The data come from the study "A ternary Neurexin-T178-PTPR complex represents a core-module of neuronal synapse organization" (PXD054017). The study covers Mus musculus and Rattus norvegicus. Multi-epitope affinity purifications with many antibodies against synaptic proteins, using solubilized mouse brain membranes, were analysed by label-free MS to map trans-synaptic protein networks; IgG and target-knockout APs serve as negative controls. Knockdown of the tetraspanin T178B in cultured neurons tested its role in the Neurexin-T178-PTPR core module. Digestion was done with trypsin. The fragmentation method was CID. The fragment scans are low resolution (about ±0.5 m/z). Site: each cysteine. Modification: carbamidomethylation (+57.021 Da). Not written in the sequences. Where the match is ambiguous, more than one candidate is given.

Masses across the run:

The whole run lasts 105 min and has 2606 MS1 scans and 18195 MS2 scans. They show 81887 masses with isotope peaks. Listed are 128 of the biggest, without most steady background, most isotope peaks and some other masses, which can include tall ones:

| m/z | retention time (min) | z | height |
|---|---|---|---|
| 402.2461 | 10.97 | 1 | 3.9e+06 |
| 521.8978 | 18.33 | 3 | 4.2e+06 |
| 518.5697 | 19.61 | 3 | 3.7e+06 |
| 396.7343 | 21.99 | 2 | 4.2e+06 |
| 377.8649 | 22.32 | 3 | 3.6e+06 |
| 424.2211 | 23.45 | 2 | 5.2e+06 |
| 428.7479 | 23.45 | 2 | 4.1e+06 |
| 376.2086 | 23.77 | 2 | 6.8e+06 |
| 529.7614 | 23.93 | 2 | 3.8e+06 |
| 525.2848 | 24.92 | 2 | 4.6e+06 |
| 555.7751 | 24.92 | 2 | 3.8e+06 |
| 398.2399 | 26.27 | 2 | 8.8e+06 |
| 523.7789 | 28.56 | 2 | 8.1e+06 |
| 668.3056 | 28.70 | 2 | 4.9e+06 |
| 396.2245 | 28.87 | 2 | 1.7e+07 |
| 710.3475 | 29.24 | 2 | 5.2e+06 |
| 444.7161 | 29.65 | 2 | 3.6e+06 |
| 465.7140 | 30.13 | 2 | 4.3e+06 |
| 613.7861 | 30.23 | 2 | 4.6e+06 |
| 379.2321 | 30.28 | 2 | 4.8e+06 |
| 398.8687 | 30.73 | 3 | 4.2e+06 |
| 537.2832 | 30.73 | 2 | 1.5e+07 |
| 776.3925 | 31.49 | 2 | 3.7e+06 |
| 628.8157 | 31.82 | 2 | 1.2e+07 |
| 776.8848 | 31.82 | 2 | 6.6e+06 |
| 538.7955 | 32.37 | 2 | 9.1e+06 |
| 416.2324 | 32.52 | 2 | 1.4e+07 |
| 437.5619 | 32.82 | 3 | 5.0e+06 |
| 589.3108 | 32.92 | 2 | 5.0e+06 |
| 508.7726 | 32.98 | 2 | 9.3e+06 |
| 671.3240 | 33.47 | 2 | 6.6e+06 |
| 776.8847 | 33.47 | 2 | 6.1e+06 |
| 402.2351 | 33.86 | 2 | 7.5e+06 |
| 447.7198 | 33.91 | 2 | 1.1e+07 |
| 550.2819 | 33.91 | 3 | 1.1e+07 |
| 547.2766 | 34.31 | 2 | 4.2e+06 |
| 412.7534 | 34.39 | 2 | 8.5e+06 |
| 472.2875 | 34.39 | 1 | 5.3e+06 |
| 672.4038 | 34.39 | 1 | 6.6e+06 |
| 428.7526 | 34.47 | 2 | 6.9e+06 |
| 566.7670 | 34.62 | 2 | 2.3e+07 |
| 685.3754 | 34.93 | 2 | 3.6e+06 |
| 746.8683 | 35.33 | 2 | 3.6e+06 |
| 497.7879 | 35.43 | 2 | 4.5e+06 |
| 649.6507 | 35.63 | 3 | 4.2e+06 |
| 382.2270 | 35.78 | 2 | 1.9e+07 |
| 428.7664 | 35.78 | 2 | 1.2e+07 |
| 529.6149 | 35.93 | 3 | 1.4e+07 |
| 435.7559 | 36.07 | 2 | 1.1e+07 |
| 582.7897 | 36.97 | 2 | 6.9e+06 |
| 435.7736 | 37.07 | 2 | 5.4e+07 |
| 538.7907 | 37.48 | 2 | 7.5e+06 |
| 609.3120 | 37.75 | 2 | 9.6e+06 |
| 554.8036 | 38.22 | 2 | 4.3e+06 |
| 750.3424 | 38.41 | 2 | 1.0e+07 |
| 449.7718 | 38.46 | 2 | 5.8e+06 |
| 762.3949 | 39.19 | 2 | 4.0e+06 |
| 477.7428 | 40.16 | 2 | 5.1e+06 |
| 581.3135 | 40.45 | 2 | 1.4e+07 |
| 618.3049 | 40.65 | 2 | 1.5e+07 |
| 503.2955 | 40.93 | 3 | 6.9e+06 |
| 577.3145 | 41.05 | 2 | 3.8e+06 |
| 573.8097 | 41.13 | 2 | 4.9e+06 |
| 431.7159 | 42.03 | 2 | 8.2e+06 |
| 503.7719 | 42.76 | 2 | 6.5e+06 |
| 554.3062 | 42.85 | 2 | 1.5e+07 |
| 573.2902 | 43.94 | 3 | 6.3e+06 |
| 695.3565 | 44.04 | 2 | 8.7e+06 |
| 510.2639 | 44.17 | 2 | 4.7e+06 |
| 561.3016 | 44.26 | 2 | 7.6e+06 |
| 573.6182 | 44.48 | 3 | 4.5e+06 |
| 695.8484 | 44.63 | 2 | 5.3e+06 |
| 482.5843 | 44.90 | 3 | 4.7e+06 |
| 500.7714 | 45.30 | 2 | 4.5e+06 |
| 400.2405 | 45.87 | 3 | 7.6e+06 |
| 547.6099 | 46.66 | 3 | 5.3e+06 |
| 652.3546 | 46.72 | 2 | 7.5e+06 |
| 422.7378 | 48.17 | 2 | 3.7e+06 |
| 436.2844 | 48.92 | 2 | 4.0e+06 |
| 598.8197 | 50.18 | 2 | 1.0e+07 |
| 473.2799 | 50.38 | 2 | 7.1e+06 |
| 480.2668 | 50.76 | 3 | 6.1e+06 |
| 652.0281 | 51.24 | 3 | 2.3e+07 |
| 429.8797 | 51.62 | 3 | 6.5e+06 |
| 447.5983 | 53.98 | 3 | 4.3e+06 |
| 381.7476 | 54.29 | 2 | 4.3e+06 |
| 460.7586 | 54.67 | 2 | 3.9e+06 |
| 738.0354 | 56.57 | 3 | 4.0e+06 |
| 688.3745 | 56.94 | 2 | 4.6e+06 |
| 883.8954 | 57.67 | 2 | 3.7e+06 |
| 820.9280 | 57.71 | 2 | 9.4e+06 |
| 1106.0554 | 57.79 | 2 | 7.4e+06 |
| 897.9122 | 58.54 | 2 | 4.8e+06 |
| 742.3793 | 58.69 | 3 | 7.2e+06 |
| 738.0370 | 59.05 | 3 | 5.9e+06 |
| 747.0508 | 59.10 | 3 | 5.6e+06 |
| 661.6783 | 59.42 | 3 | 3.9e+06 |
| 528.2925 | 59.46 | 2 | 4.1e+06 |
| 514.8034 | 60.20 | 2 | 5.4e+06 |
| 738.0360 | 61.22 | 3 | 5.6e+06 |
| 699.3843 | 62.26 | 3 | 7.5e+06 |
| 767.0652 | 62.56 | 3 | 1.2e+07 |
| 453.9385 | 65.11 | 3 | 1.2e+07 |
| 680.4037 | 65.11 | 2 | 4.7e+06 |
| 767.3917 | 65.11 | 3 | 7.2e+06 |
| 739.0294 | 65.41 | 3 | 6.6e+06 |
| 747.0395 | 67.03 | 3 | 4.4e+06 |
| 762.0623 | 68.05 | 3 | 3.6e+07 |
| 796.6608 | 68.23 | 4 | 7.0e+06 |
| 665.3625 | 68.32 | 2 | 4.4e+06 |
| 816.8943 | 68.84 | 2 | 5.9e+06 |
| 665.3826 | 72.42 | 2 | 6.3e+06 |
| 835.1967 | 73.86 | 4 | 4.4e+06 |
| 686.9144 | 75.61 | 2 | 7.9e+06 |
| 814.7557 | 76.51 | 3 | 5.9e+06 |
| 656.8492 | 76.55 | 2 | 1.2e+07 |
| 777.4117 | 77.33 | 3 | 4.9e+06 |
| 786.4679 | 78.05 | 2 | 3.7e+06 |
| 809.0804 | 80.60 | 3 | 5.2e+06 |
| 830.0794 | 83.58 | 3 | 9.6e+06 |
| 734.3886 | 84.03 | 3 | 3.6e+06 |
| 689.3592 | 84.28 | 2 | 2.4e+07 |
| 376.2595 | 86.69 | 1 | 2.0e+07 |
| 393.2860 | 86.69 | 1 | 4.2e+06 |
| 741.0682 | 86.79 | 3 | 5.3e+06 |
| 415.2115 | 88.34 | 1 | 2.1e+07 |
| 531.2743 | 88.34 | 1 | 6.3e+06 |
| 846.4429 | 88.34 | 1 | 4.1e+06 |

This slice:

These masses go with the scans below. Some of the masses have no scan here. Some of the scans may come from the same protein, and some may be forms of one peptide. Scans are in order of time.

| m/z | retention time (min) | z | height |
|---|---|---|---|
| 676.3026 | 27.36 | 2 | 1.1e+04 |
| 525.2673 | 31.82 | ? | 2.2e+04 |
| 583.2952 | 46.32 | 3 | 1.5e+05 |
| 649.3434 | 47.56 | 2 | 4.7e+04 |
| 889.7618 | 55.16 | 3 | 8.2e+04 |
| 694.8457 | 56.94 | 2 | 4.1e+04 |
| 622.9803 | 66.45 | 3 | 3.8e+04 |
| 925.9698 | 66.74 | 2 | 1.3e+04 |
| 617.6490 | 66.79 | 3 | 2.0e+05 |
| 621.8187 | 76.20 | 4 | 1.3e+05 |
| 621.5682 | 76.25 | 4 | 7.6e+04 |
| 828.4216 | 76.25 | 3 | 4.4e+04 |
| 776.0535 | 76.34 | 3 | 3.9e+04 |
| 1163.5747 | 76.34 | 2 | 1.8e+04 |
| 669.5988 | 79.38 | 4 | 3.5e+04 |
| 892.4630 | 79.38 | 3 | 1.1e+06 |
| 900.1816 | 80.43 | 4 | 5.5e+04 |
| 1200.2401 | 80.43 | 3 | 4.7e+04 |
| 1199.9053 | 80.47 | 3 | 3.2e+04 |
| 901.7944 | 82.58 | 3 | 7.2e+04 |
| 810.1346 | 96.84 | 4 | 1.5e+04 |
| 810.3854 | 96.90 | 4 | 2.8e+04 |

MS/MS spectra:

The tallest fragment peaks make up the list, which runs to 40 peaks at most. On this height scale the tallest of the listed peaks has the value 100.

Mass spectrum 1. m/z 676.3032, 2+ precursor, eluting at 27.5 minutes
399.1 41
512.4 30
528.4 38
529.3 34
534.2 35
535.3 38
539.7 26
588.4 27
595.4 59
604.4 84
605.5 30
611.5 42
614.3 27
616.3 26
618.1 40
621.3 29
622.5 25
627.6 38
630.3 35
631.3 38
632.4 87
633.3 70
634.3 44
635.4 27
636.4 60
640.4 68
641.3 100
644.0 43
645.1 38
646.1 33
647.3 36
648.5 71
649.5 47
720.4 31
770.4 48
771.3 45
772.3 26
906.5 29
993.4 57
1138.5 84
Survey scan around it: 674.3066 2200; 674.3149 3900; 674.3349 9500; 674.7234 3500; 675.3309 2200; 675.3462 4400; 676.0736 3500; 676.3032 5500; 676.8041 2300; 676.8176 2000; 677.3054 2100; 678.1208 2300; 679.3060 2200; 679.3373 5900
Sequence: K(me)GSSEESVDEDR
ID confidence: 0.20
Next best: KGSSEE(me)SVDEDR (prob. 0.10); KGSSE(me)ESVDEDR (prob. 0.10)
The peaks do not settle the modification site.
From: Ankyrin-2 (Ank2, Q8C8R3), if the peptide is right
Labelled peaks for the leading candidate:
| m/z | ion |
|---|---|
| 632.4 | b6 |
| 534.2 | y4 |
| 720.4 | y6 |
| 614.3 | b6-H2O |
| 616.3 | y5-NH3 |

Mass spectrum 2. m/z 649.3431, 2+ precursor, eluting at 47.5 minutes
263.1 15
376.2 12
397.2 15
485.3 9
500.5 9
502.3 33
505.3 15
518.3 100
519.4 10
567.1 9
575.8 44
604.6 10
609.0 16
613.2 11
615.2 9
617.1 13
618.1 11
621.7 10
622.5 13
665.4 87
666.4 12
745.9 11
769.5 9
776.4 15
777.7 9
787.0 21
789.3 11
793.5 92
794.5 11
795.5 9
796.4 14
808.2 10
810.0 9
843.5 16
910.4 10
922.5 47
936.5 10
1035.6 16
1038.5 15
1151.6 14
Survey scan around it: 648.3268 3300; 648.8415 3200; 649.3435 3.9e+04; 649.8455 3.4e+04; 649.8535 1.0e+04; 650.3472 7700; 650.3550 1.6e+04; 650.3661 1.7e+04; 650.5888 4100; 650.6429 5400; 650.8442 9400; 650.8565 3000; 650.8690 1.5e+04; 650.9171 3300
Sequence: FDLEKYNQLK
ID confidence: 0.99
From: Calcium uniporter protein, mitochondrial (Mcu, Q3UMR5)
Labelled peaks:
| m/z | ion |
|---|---|
| 518.3 | y8^2 |
| 793.5 | y6 |
| 665.4 | y5 |
| 922.5 | y7 |
| 575.8 | y9^2 |
| 502.3 | y4 |
| 1035.6 | y8 |
| 776.4 | y6-NH3 |
| 397.2 | y6^2 |
| 263.1 | b2 |
| 505.3 | b4 |
| 1038.5 | b8 |
| 796.4 | b6 |
| 1151.6 | b9 |
| 376.2 | b3 |
| 666.4 | y5 isotope |
| 794.5 | y6 isotope |
| 910.4 | b7 |
| 485.3 | y4-NH3 |

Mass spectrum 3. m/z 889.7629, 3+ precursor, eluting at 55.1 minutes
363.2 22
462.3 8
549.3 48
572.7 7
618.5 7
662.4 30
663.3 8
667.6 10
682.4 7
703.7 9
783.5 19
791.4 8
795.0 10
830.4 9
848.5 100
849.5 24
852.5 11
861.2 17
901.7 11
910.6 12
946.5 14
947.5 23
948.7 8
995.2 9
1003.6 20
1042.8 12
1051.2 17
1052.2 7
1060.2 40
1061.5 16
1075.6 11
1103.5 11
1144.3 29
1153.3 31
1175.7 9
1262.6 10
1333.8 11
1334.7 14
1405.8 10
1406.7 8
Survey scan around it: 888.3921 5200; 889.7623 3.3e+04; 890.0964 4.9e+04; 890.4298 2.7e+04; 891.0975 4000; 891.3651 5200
Sequence: TPRDEAIYECVASNNVGEISVSTR
ID confidence: 0.99
From: Receptor-type tyrosine-protein phosphatase delta (Ptprd, Q64487)
Labelled peaks:
| m/z | ion |
|---|---|
| 848.5 | y8 |
| 549.3 | y5 |
| 1060.2 | b19^2 |
| 1153.3 | b21^2 |
| 662.4 | y6 |
| 1144.3 | b21-H2O^2 |
| 849.5 | y8 isotope |
| 947.5 | y9 |
| 363.2 | y3 |
| 1003.6 | b18^2 |
| 783.5 | b7 |
| 861.2 | b15^2 or y16^2 |
| 1051.2 | b19-H2O^2 |
| 1061.5 | y10 |
| 1334.7 | b11 |
| 946.5 | b8 |
| 910.6 | b16^2 |
| 1075.6 | b9 |
| 1333.8 | y13 |
| 1103.5 | b20^2 |
| 1405.8 | b12 |
| 667.6 | y13^2 |
| 1262.6 | y12 |
| 795.0 | b14-H2O^2 |
| 703.7 | b12^2 |
| 1175.7 | y11 |
| 830.4 | y8-H2O |
| 791.4 | y7 |
| 462.3 | y4 |
| 1406.7 | b12 isotope |
| 948.7 | y9 isotope |
| 663.3 | y6 isotope |
| 618.5 | b10^2 |

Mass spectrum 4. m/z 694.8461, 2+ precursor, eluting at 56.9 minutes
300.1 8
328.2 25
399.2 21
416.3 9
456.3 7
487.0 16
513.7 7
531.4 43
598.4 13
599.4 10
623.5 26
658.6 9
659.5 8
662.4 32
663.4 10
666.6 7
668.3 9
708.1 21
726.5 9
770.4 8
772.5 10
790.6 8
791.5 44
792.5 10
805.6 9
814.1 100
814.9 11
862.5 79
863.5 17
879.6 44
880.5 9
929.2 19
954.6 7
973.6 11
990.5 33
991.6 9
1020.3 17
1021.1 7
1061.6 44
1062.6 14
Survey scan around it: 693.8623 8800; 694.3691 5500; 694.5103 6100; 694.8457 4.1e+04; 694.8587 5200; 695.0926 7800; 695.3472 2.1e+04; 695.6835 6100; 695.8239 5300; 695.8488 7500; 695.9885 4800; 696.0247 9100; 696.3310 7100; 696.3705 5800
Sequence: (fo)-DAIAQAEMDLKR
ID confidence: 0.85
From: Calcium uniporter protein, mitochondrial (Mcu, Q3UMR5)
Labelled peaks:
| m/z | ion |
|---|---|
| 862.5 | y7 |
| 791.5 | y6 |
| 1061.6 | y9 |
| 531.4 | y4 |
| 990.5 | y8 |
| 662.4 | y5 |
| 623.5 | y11^2 |
| 328.2 | b3 |
| 399.2 | b4 |
| 863.5 | y7 isotope |
| 1062.6 | y9 isotope |
| 598.4 | b6 |
| 973.6 | b9 or y8-NH3 |
| 663.4 | y5 isotope |
| 792.5 | y6 isotope |
| 416.3 | y3 |
| 991.6 | y8 isotope |
| 300.1 | a3 |

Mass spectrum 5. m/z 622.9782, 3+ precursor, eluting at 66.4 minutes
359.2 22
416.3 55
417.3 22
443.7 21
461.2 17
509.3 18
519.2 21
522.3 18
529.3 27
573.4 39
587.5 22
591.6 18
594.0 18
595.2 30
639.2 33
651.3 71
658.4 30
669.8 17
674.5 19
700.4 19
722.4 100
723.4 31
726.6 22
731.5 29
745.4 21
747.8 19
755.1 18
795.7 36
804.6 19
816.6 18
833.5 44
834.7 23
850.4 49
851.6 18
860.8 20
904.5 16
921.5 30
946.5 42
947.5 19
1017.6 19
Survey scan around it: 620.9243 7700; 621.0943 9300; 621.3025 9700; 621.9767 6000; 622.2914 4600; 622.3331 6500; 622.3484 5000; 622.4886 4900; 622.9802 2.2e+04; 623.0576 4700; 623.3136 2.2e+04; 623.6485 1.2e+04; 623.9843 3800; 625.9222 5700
Sequence: YNQLKDAIAQAEM(ox)DLK
ID confidence: 0.99
From: Calcium uniporter protein, mitochondrial (Mcu, Q3UMR5)
Labelled peaks:
| m/z | ion |
|---|---|
| 722.4 | y6 |
| 651.3 | y5 |
| 850.4 | y7 |
| 833.5 | b7 |
| 946.5 | b8 |
| 573.4 | b10^2 |
| 795.7 | y14^2 |
| 723.4 | y6 isotope |
| 921.5 | y8 |
| 731.5 | y13^2 |
| 834.7 | b7 isotope |
| 519.2 | b4 |
| 745.4 | b6-NH3 |
| 947.5 | b8 isotope |
| 804.6 | b14^2 |
| 1017.6 | b9 |
| 851.6 | y7 isotope |
| 522.3 | y4 |
| 461.2 | y8^2 |
| 904.5 | y8-NH3 |

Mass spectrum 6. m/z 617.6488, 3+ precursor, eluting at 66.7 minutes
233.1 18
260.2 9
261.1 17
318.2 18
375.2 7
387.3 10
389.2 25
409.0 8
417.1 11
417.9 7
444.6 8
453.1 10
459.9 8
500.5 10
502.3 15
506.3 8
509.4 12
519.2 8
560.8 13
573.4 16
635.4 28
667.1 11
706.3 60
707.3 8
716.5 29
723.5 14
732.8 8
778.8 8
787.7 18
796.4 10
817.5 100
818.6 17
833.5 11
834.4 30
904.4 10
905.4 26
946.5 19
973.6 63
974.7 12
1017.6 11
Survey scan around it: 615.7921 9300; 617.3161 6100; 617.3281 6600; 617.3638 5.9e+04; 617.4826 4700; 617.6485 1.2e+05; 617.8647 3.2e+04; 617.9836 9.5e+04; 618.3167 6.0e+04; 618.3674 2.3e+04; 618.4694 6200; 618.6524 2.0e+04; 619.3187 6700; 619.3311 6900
Compared with scan 5, this peptide measures about 15.99 Da lighter. The peaks in common include that scan's b4, b7, b8, b9 and b10^2. Shifted by that mass, divided by the ion's charge: scan 5's b14^2 to 796.4, y4 to 506.3, y5 to 635.4, y6 to 706.3, y7 to 834.4.
Sequence: YNQLKDAIAQAEMDLK
ID confidence: 0.99
From: Calcium uniporter protein, mitochondrial (Mcu, Q3UMR5)
Labelled peaks:
| m/z | ion |
|---|---|
| 817.5 | y7-NH3 |
| 706.3 | y6 |
| 834.4 | y7 |
| 635.4 | y5 |
| 905.4 | y8 |
| 389.2 | b3-NH3 |
| 946.5 | b8 |
| 787.7 | y14^2 or b14-H2O^2 |
| 318.2 | y5^2 |
| 818.6 | y7-NH3 isotope |
| 261.1 | b2-NH3 |
| 573.4 | b10^2 |
| 502.3 | b4-NH3 |
| 723.5 | y13^2 |
| 509.4 | b9^2 |
| 667.1 | y12^2 |
| 1017.6 | b9 |
| 833.5 | b7 |
| 796.4 | b14^2 |
| 500.5 | b9-H2O^2 |
| 260.2 | y2 |
| 707.3 | y6 isotope |
| 519.2 | b4 |
| 506.3 | y4 |
| 375.2 | y3 |

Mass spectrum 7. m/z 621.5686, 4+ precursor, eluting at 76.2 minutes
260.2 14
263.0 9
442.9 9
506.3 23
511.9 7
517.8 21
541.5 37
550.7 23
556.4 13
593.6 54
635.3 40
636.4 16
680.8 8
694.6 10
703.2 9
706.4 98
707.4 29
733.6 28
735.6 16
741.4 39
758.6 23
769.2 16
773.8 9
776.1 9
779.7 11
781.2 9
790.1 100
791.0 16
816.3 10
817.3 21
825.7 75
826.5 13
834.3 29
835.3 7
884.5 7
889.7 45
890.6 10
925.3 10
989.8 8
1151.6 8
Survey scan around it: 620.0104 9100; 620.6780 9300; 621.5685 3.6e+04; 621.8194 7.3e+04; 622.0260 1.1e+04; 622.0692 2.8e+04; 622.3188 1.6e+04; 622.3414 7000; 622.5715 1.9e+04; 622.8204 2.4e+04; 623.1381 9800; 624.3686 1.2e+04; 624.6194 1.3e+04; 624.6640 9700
Compared with scan 6, the neutral mass is about 632.32 Da heavier. Recurring here: scan 6's y2, y4, y5 and y6. Shifted by that mass, divided by the ion's charge: scan 6's b4 to 1151.6 (b9 here), b9^2 to 825.7 (b14^2 here), b10^2 to 889.7 (b15^2 here).
Sequence: FDLEKYNQLKDAIAQAEMDLK
ID confidence: 0.99
From: Calcium uniporter protein, mitochondrial (Mcu, Q3UMR5)
Labelled peaks:
| m/z | ion |
|---|---|
| 790.1 | b13^2 |
| 706.4 | y6 |
| 825.7 | b14^2 |
| 593.6 | b15^3 |
| 889.7 | b15^2 |
| 635.3 | y5 |
| 741.4 | y19^3 |
| 707.4 | y6 isotope |
| 733.6 | b12^2 |
| 506.3 | y4 |
| 550.7 | b14^3 |
| 636.4 | y5 isotope |
| 260.2 | y2 |
| 779.7 | y20^3 or b20^3 |
| 816.3 | y7-H2O or b14-H2O^2 |
| 925.3 | b16^2 |
| 263.0 | b2 |
| 989.8 | b17^2 or y17^2 |
| 1151.6 | b9 |

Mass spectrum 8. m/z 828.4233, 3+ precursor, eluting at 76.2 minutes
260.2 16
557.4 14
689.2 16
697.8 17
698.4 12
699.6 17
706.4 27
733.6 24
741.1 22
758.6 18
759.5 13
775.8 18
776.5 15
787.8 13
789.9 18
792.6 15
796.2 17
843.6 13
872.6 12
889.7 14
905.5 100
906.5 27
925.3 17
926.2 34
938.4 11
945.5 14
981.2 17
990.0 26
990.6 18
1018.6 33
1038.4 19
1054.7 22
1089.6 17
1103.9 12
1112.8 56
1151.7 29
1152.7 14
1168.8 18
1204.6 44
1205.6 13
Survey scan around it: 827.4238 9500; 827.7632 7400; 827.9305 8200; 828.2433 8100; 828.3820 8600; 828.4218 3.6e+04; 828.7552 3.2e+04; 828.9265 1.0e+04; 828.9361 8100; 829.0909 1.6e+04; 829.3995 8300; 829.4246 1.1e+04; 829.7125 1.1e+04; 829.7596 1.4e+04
Same neutral mass as scan 7, in a different charge state and at about the same time. Recurring here: that scan's b9, b12^2, b13^2, b15^2, b16^2, y2, y6 and y19^3.
Sequence: FDLEKYNQLKDAIAQAEMDLK
ID confidence: 0.99
From: Calcium uniporter protein, mitochondrial (Mcu, Q3UMR5)
Labelled peaks:
| m/z | ion |
|---|---|
| 905.5 | y8 |
| 1112.8 | b19^2 |
| 1204.6 | y11 |
| 926.2 | y16^2 |
| 1018.6 | y9 |
| 1151.7 | b9 |
| 906.5 | y8 isotope |
| 706.4 | y6 |
| 990.0 | y17^2 or b17^2 |
| 733.6 | b12^2 |
| 741.1 | y19^3 |
| 1054.7 | y18^2 |
| 1038.4 | b8 |
| 1168.8 | y20^2 |
| 789.9 | b13^2 |
| 1089.6 | y10 |
| 925.3 | b16^2 |
| 981.2 | y17-H2O^2 or b17-NH3^2 |
| 260.2 | y2 |
| 889.7 | b15^2 |
| 1152.7 | b9 isotope |
| 787.8 | y14^2 |
| 1205.6 | y11 isotope |

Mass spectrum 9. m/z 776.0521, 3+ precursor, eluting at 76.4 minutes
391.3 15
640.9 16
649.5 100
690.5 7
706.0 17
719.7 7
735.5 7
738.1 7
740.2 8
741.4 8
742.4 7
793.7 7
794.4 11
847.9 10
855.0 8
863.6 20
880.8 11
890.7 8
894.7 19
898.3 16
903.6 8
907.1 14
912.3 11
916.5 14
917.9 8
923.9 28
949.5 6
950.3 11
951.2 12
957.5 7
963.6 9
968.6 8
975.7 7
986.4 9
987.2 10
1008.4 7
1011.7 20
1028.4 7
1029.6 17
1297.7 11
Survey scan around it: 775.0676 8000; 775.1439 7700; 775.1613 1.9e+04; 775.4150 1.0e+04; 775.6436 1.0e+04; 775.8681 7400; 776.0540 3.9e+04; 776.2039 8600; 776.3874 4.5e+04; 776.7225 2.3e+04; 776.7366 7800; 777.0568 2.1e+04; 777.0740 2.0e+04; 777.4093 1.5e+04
Sequence: TSVLLSWEIPENYNSAMPFK
ID confidence: 0.90
From: Receptor-type tyrosine-protein phosphatase delta (Ptprd, Q64487)
Labelled peaks:
| m/z | ion |
|---|---|
| 649.5 | y11^2 |
| 863.6 | y14^2 |
| 706.0 | y12^2 |
| 1029.6 | b9 |
| 391.3 | y3 |
| 916.5 | b8 |
| 907.1 | y15^2 |
| 794.4 | y7 |
| 1297.7 | y11 |
| 963.6 | y16^2 |
| 968.6 | b17^2 |
| 957.5 | y8 |

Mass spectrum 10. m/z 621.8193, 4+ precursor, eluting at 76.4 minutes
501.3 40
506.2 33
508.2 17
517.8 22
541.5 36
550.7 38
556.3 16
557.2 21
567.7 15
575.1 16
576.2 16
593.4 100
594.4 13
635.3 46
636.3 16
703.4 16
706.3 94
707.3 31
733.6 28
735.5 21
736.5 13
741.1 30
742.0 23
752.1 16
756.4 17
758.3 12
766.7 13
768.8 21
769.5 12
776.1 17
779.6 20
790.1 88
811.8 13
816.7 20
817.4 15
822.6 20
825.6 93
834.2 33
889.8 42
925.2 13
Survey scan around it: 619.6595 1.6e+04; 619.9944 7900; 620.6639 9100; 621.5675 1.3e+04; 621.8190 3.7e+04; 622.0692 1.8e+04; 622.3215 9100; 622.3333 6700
Sequence: FDLEKYNQLKDAIAQAEMDLK picked at isotope +1
ID confidence: 0.99
From: Calcium uniporter protein, mitochondrial (Mcu, Q3UMR5)
Labelled peaks:
| m/z | ion |
|---|---|
| 593.4 | b15^3 |
| 706.3 | y6 |
| 825.6 | b14^2 |
| 790.1 | b13^2 |
| 635.3 | y5 |
| 889.8 | b15^2 |
| 550.7 | b14^3 |
| 834.2 | y7 |
| 506.2 | y4 |
| 707.3 | y6 isotope |
| 741.1 | y19^3 |
| 733.6 | b12^2 |
| 636.3 | y5 isotope |
| 576.2 | b9^2 |
| 925.2 | b16^2 |

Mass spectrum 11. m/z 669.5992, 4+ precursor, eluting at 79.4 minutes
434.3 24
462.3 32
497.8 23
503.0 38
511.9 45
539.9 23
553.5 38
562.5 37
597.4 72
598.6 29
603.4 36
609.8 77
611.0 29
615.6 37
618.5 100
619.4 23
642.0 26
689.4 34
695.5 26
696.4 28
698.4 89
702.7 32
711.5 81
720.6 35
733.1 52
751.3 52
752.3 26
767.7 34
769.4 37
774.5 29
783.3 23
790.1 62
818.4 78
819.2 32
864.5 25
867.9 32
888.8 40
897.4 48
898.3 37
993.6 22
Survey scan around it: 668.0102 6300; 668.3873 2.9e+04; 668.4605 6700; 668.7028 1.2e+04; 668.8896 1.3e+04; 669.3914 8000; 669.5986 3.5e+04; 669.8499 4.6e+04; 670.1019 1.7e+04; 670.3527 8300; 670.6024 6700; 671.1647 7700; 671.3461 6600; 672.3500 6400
Sequence: GTETHGLVQVTLLDTVELATYCVR
ID confidence: 0.99
From: Receptor-type tyrosine-protein phosphatase delta (Ptprd, Q64487)
Labelled peaks:
| m/z | ion |
|---|---|
| 698.4 | y5 |
| 597.4 | y4 |
| 733.1 | b14^2 |
| 897.4 | b17^2 |
| 511.9 | b10^2 |
| 562.5 | b11^2 |
| 769.4 | y6 |
| 720.6 | y12^2 |
| 462.3 | b9^2 |
| 774.5 | b15-H2O^2 |
| 696.4 | b7 |
| 864.5 | y7-H2O |
| 434.3 | y3 |
| 783.3 | b15^2 |
| 993.6 | y8-H2O |

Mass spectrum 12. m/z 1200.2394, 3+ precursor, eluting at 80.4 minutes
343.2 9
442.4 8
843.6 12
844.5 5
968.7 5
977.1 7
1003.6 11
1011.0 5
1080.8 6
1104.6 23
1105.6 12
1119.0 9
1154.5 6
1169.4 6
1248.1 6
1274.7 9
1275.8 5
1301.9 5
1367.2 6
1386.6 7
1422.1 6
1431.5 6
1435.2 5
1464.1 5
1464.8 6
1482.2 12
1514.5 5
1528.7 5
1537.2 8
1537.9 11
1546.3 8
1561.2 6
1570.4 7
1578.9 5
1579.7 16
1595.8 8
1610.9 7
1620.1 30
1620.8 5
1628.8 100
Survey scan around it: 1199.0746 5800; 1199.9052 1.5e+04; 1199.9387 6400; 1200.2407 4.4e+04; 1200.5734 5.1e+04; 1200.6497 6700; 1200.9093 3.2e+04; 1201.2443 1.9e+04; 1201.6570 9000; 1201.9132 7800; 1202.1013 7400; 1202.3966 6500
Sequence: NYMVQTEDQ(deam)YIFIHDALLEAVTCGNTEVPAR
ID confidence: 0.80
From: Receptor-type tyrosine-protein phosphatase delta (Ptprd, Q64487), if the peptide is right
Labelled peaks:
| m/z | ion |
|---|---|
| 1628.8 | b28^2 or b13-H2O |
| 1620.1 | b28-H2O^2 |
| 1104.6 | y10 |
| 843.6 | y8 |
| 1105.6 | y10 isotope |
| 1482.2 | y26^2 |
| 1003.6 | y9 |
| 1274.7 | y12 |
| 343.2 | y3 |
| 1595.8 | y28^2 |
| 1546.3 | y27^2 |
| 1537.2 | y27-H2O^2 |
| 442.4 | y4 |
| 1386.6 | b11 |
| 1570.4 | b27-H2O^2 |
| 1367.2 | y24^2 |
| 1248.1 | b21^2 |
| 844.5 | y8 isotope |
| 1275.8 | y12 isotope |

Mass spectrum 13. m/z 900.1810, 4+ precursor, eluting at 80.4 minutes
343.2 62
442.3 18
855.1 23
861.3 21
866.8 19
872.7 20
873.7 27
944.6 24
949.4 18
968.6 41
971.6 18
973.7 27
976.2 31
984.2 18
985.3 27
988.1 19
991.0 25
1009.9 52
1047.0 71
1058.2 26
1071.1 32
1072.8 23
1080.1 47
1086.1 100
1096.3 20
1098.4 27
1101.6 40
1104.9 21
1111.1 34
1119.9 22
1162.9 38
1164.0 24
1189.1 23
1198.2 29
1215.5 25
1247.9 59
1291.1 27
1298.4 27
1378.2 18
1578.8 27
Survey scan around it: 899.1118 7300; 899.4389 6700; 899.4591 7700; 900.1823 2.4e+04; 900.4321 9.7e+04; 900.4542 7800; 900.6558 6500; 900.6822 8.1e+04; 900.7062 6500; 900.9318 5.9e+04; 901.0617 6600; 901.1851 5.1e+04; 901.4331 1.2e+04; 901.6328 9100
Sequence: NYMVQTEDQYIFIHDALLEAVTCGNTEVPAR
ID confidence: 0.90
From: Receptor-type tyrosine-protein phosphatase delta (Ptprd, Q64487)
Labelled peaks:
| m/z | ion |
|---|---|
| 343.2 | y3 |
| 1247.9 | b21^2 |
| 1162.9 | b19^2 |
| 1198.2 | b20^2 |
| 1578.8 | b27^2 |
| 1298.4 | b22^2 |
| 1098.4 | b18^2 or y20-H2O^2 |
| 985.3 | b16^2 or y9-H2O |
| 1189.1 | b20-H2O^2 |
| 442.3 | y4 |
| 1378.2 | b23^2 |
| 949.4 | b15^2 |

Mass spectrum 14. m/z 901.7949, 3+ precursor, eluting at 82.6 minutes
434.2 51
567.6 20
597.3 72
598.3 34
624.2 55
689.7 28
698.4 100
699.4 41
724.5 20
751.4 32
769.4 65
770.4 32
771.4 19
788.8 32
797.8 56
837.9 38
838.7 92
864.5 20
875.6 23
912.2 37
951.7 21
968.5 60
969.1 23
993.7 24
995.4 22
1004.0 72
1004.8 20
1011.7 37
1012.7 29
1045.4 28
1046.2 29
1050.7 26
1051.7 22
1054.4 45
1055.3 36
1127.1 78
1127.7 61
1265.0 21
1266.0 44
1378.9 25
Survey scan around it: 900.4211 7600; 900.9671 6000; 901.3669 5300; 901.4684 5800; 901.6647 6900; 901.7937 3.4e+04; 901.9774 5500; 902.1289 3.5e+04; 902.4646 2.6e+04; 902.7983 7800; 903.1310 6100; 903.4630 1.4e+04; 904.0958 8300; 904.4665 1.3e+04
Sequence: (fo)-GTETHGLVQVTLLDTVELATYCVR
ID confidence: 0.30
From: Receptor-type tyrosine-protein phosphatase delta (Ptprd, Q64487), if the peptide is right
Labelled peaks:
| m/z | ion |
|---|---|
| 698.4 | y5 |
| 597.3 | y4 |
| 1004.0 | b19^2 |
| 769.4 | y6 |
| 968.5 | b18^2 |
| 797.8 | b15^2 |
| 434.2 | y3 |
| 1054.4 | b20^2 |
| 699.4 | y5 isotope |
| 837.9 | b16-H2O^2 |
| 1011.7 | y8 |
| 598.3 | y4 isotope |
| 770.4 | y6 isotope |
| 1012.7 | y8 isotope |
| 1045.4 | b20-H2O^2 or b20-NH3^2 |
| 689.7 | b13^2 |
| 1050.7 | b10 |
| 1051.7 | b10 isotope |
| 1265.0 | b23^2 |
| 864.5 | y7-H2O |
| 724.5 | b7 |

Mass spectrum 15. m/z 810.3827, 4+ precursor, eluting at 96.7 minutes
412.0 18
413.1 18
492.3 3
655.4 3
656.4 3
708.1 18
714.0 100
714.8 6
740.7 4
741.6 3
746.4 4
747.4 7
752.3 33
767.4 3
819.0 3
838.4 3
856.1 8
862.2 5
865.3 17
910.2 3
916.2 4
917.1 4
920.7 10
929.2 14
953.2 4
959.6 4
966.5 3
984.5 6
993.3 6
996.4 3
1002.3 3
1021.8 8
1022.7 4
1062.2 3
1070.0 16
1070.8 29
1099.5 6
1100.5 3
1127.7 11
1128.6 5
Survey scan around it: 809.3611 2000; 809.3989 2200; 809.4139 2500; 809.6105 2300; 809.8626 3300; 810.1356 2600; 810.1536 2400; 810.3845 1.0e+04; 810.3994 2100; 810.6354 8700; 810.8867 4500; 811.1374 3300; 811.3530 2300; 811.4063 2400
Sequence: FSQEYESIDPGQQFTWEHSNLEVNKPK picked at isotope +1
ID confidence: 0.60
Next best: FSQEYESIDPGQQFTWEHSN(deam)LEVNKPK (prob. 0.10); FSQEYESIDPGQQFTWEHSNLEVN(deam)KPK (prob. 0.05); FSQEYESIDPGQ(deam)QFTWEHSNLEVNKPK (prob. 0.05)
From: Receptor-type tyrosine-protein phosphatase delta (Ptprd, Q64487)
Labelled peaks for the leading candidate:
| m/z | ion |
|---|---|
| 714.0 | y18^3 |
| 752.3 | y19^3 |
| 865.3 | y14^2 |
| 1070.0 | y18^2 |
| 929.2 | y15^2 |
| 1127.7 | y19^2 |
| 856.1 | y14-H2O^2 or y22-H2O^3 |
| 1021.8 | y17^2 |
| 984.5 | b8 |
| 1099.5 | b9 |
| 655.4 | b5 |
| 1100.5 | b9 isotope |
| 966.5 | b8-H2O |
| 767.4 | b6-NH3 |
| 492.3 | b4 |

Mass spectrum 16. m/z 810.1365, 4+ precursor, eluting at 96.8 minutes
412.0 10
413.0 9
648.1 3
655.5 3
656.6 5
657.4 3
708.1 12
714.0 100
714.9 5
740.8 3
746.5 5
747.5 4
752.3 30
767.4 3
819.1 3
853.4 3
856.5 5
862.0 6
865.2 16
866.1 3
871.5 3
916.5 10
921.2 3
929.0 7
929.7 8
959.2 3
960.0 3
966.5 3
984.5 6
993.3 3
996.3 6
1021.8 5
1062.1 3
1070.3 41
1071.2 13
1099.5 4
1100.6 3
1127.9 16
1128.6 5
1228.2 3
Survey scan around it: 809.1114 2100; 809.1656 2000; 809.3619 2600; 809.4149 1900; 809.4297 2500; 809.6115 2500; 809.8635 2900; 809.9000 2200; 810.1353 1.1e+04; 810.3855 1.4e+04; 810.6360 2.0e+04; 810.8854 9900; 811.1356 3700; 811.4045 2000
Sequence: FSQEYESIDPGQQFTWEHSNLEVNKPK
ID confidence: 0.99
From: Receptor-type tyrosine-protein phosphatase delta (Ptprd, Q64487)
Labelled peaks:
| m/z | ion |
|---|---|
| 714.0 | y18^3 |
| 1070.3 | y18^2 |
| 752.3 | y19^3 |
| 1127.9 | y19^2 |
| 865.2 | y14^2 |
| 708.1 | y18-H2O^3 or y18-NH3^3 |
| 916.5 | y23^3 |
| 929.0 | y15^2 |
| 984.5 | b8 |
| 1021.8 | y17^2 |
| 1099.5 | b9 |
| 1100.6 | b9 isotope |
| 655.5 | b5 |
| 853.4 | b7-H2O |
| 966.5 | b8-H2O |
| 648.1 | y11^2 |
| 871.5 | b7 |
| 767.4 | b6-NH3 |

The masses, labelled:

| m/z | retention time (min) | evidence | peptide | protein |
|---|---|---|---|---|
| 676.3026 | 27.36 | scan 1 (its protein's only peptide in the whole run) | K(me)GSSEESVDEDR (only a guess) | Ank2, if the peptide is right (rests on one peptide) |
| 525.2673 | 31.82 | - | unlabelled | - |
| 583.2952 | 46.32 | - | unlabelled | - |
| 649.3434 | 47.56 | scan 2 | FDLEKYNQLK | Mcu |
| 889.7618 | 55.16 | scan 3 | TPRDEAIYECVASNNVGEISVSTR | Ptprd |
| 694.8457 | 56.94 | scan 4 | (fo)-DAIAQAEMDLKR | Mcu |
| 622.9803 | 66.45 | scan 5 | YNQLKDAIAQAEM(ox)DLK | Mcu |
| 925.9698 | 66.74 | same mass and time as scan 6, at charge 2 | YNQLKDAIAQAEMDLK | Mcu |
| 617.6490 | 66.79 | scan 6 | YNQLKDAIAQAEMDLK | Mcu |
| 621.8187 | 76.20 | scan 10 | FDLEKYNQLKDAIAQAEMDLK picked at isotope +1 | Mcu |
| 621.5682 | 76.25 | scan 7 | FDLEKYNQLKDAIAQAEMDLK | Mcu |
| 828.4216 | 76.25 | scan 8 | FDLEKYNQLKDAIAQAEMDLK | Mcu |
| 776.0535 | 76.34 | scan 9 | TSVLLSWEIPENYNSAMPFK | Ptprd |
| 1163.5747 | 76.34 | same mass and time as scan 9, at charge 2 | TSVLLSWEIPENYNSAMPFK | Ptprd |
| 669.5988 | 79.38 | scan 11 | GTETHGLVQVTLLDTVELATYCVR | Ptprd |
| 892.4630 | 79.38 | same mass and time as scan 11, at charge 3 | GTETHGLVQVTLLDTVELATYCVR | Ptprd |
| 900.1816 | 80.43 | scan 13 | NYMVQTEDQYIFIHDALLEAVTCGNTEVPAR | Ptprd |
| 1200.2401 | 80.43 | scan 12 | NYMVQTEDQ(deam)YIFIHDALLEAVTCGNTEVPAR (uncertain) | Ptprd, if the peptide is right |
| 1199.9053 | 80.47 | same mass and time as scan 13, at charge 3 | NYMVQTEDQYIFIHDALLEAVTCGNTEVPAR | Ptprd |
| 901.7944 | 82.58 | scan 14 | (fo)-GTETHGLVQVTLLDTVELATYCVR (only a guess) | Ptprd, if the peptide is right |
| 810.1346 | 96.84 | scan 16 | FSQEYESIDPGQQFTWEHSNLEVNKPK | Ptprd |
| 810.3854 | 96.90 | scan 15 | FSQEYESIDPGQQFTWEHSNLEVNKPK picked at isotope +1 (modification uncertain) | Ptprd |

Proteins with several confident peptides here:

- Scans 2, 4, 5, 6, 7, 8 and 10: 4 peptides of Calcium uniporter protein, mitochondrial (Mcu, Q3UMR5). These scans cover residues 311-332 of its 350 residues.
- Scans 3, 9, 11, 13, 15 and 16: 5 peptides of Receptor-type tyrosine-protein phosphatase delta (Ptprd, Q64487). These scans cover residues 89-112, 1032-1051, 1357-1383, 1473-1496 and 1593-1623 of its 1912 residues. Scans 12 and 14 may belong here too.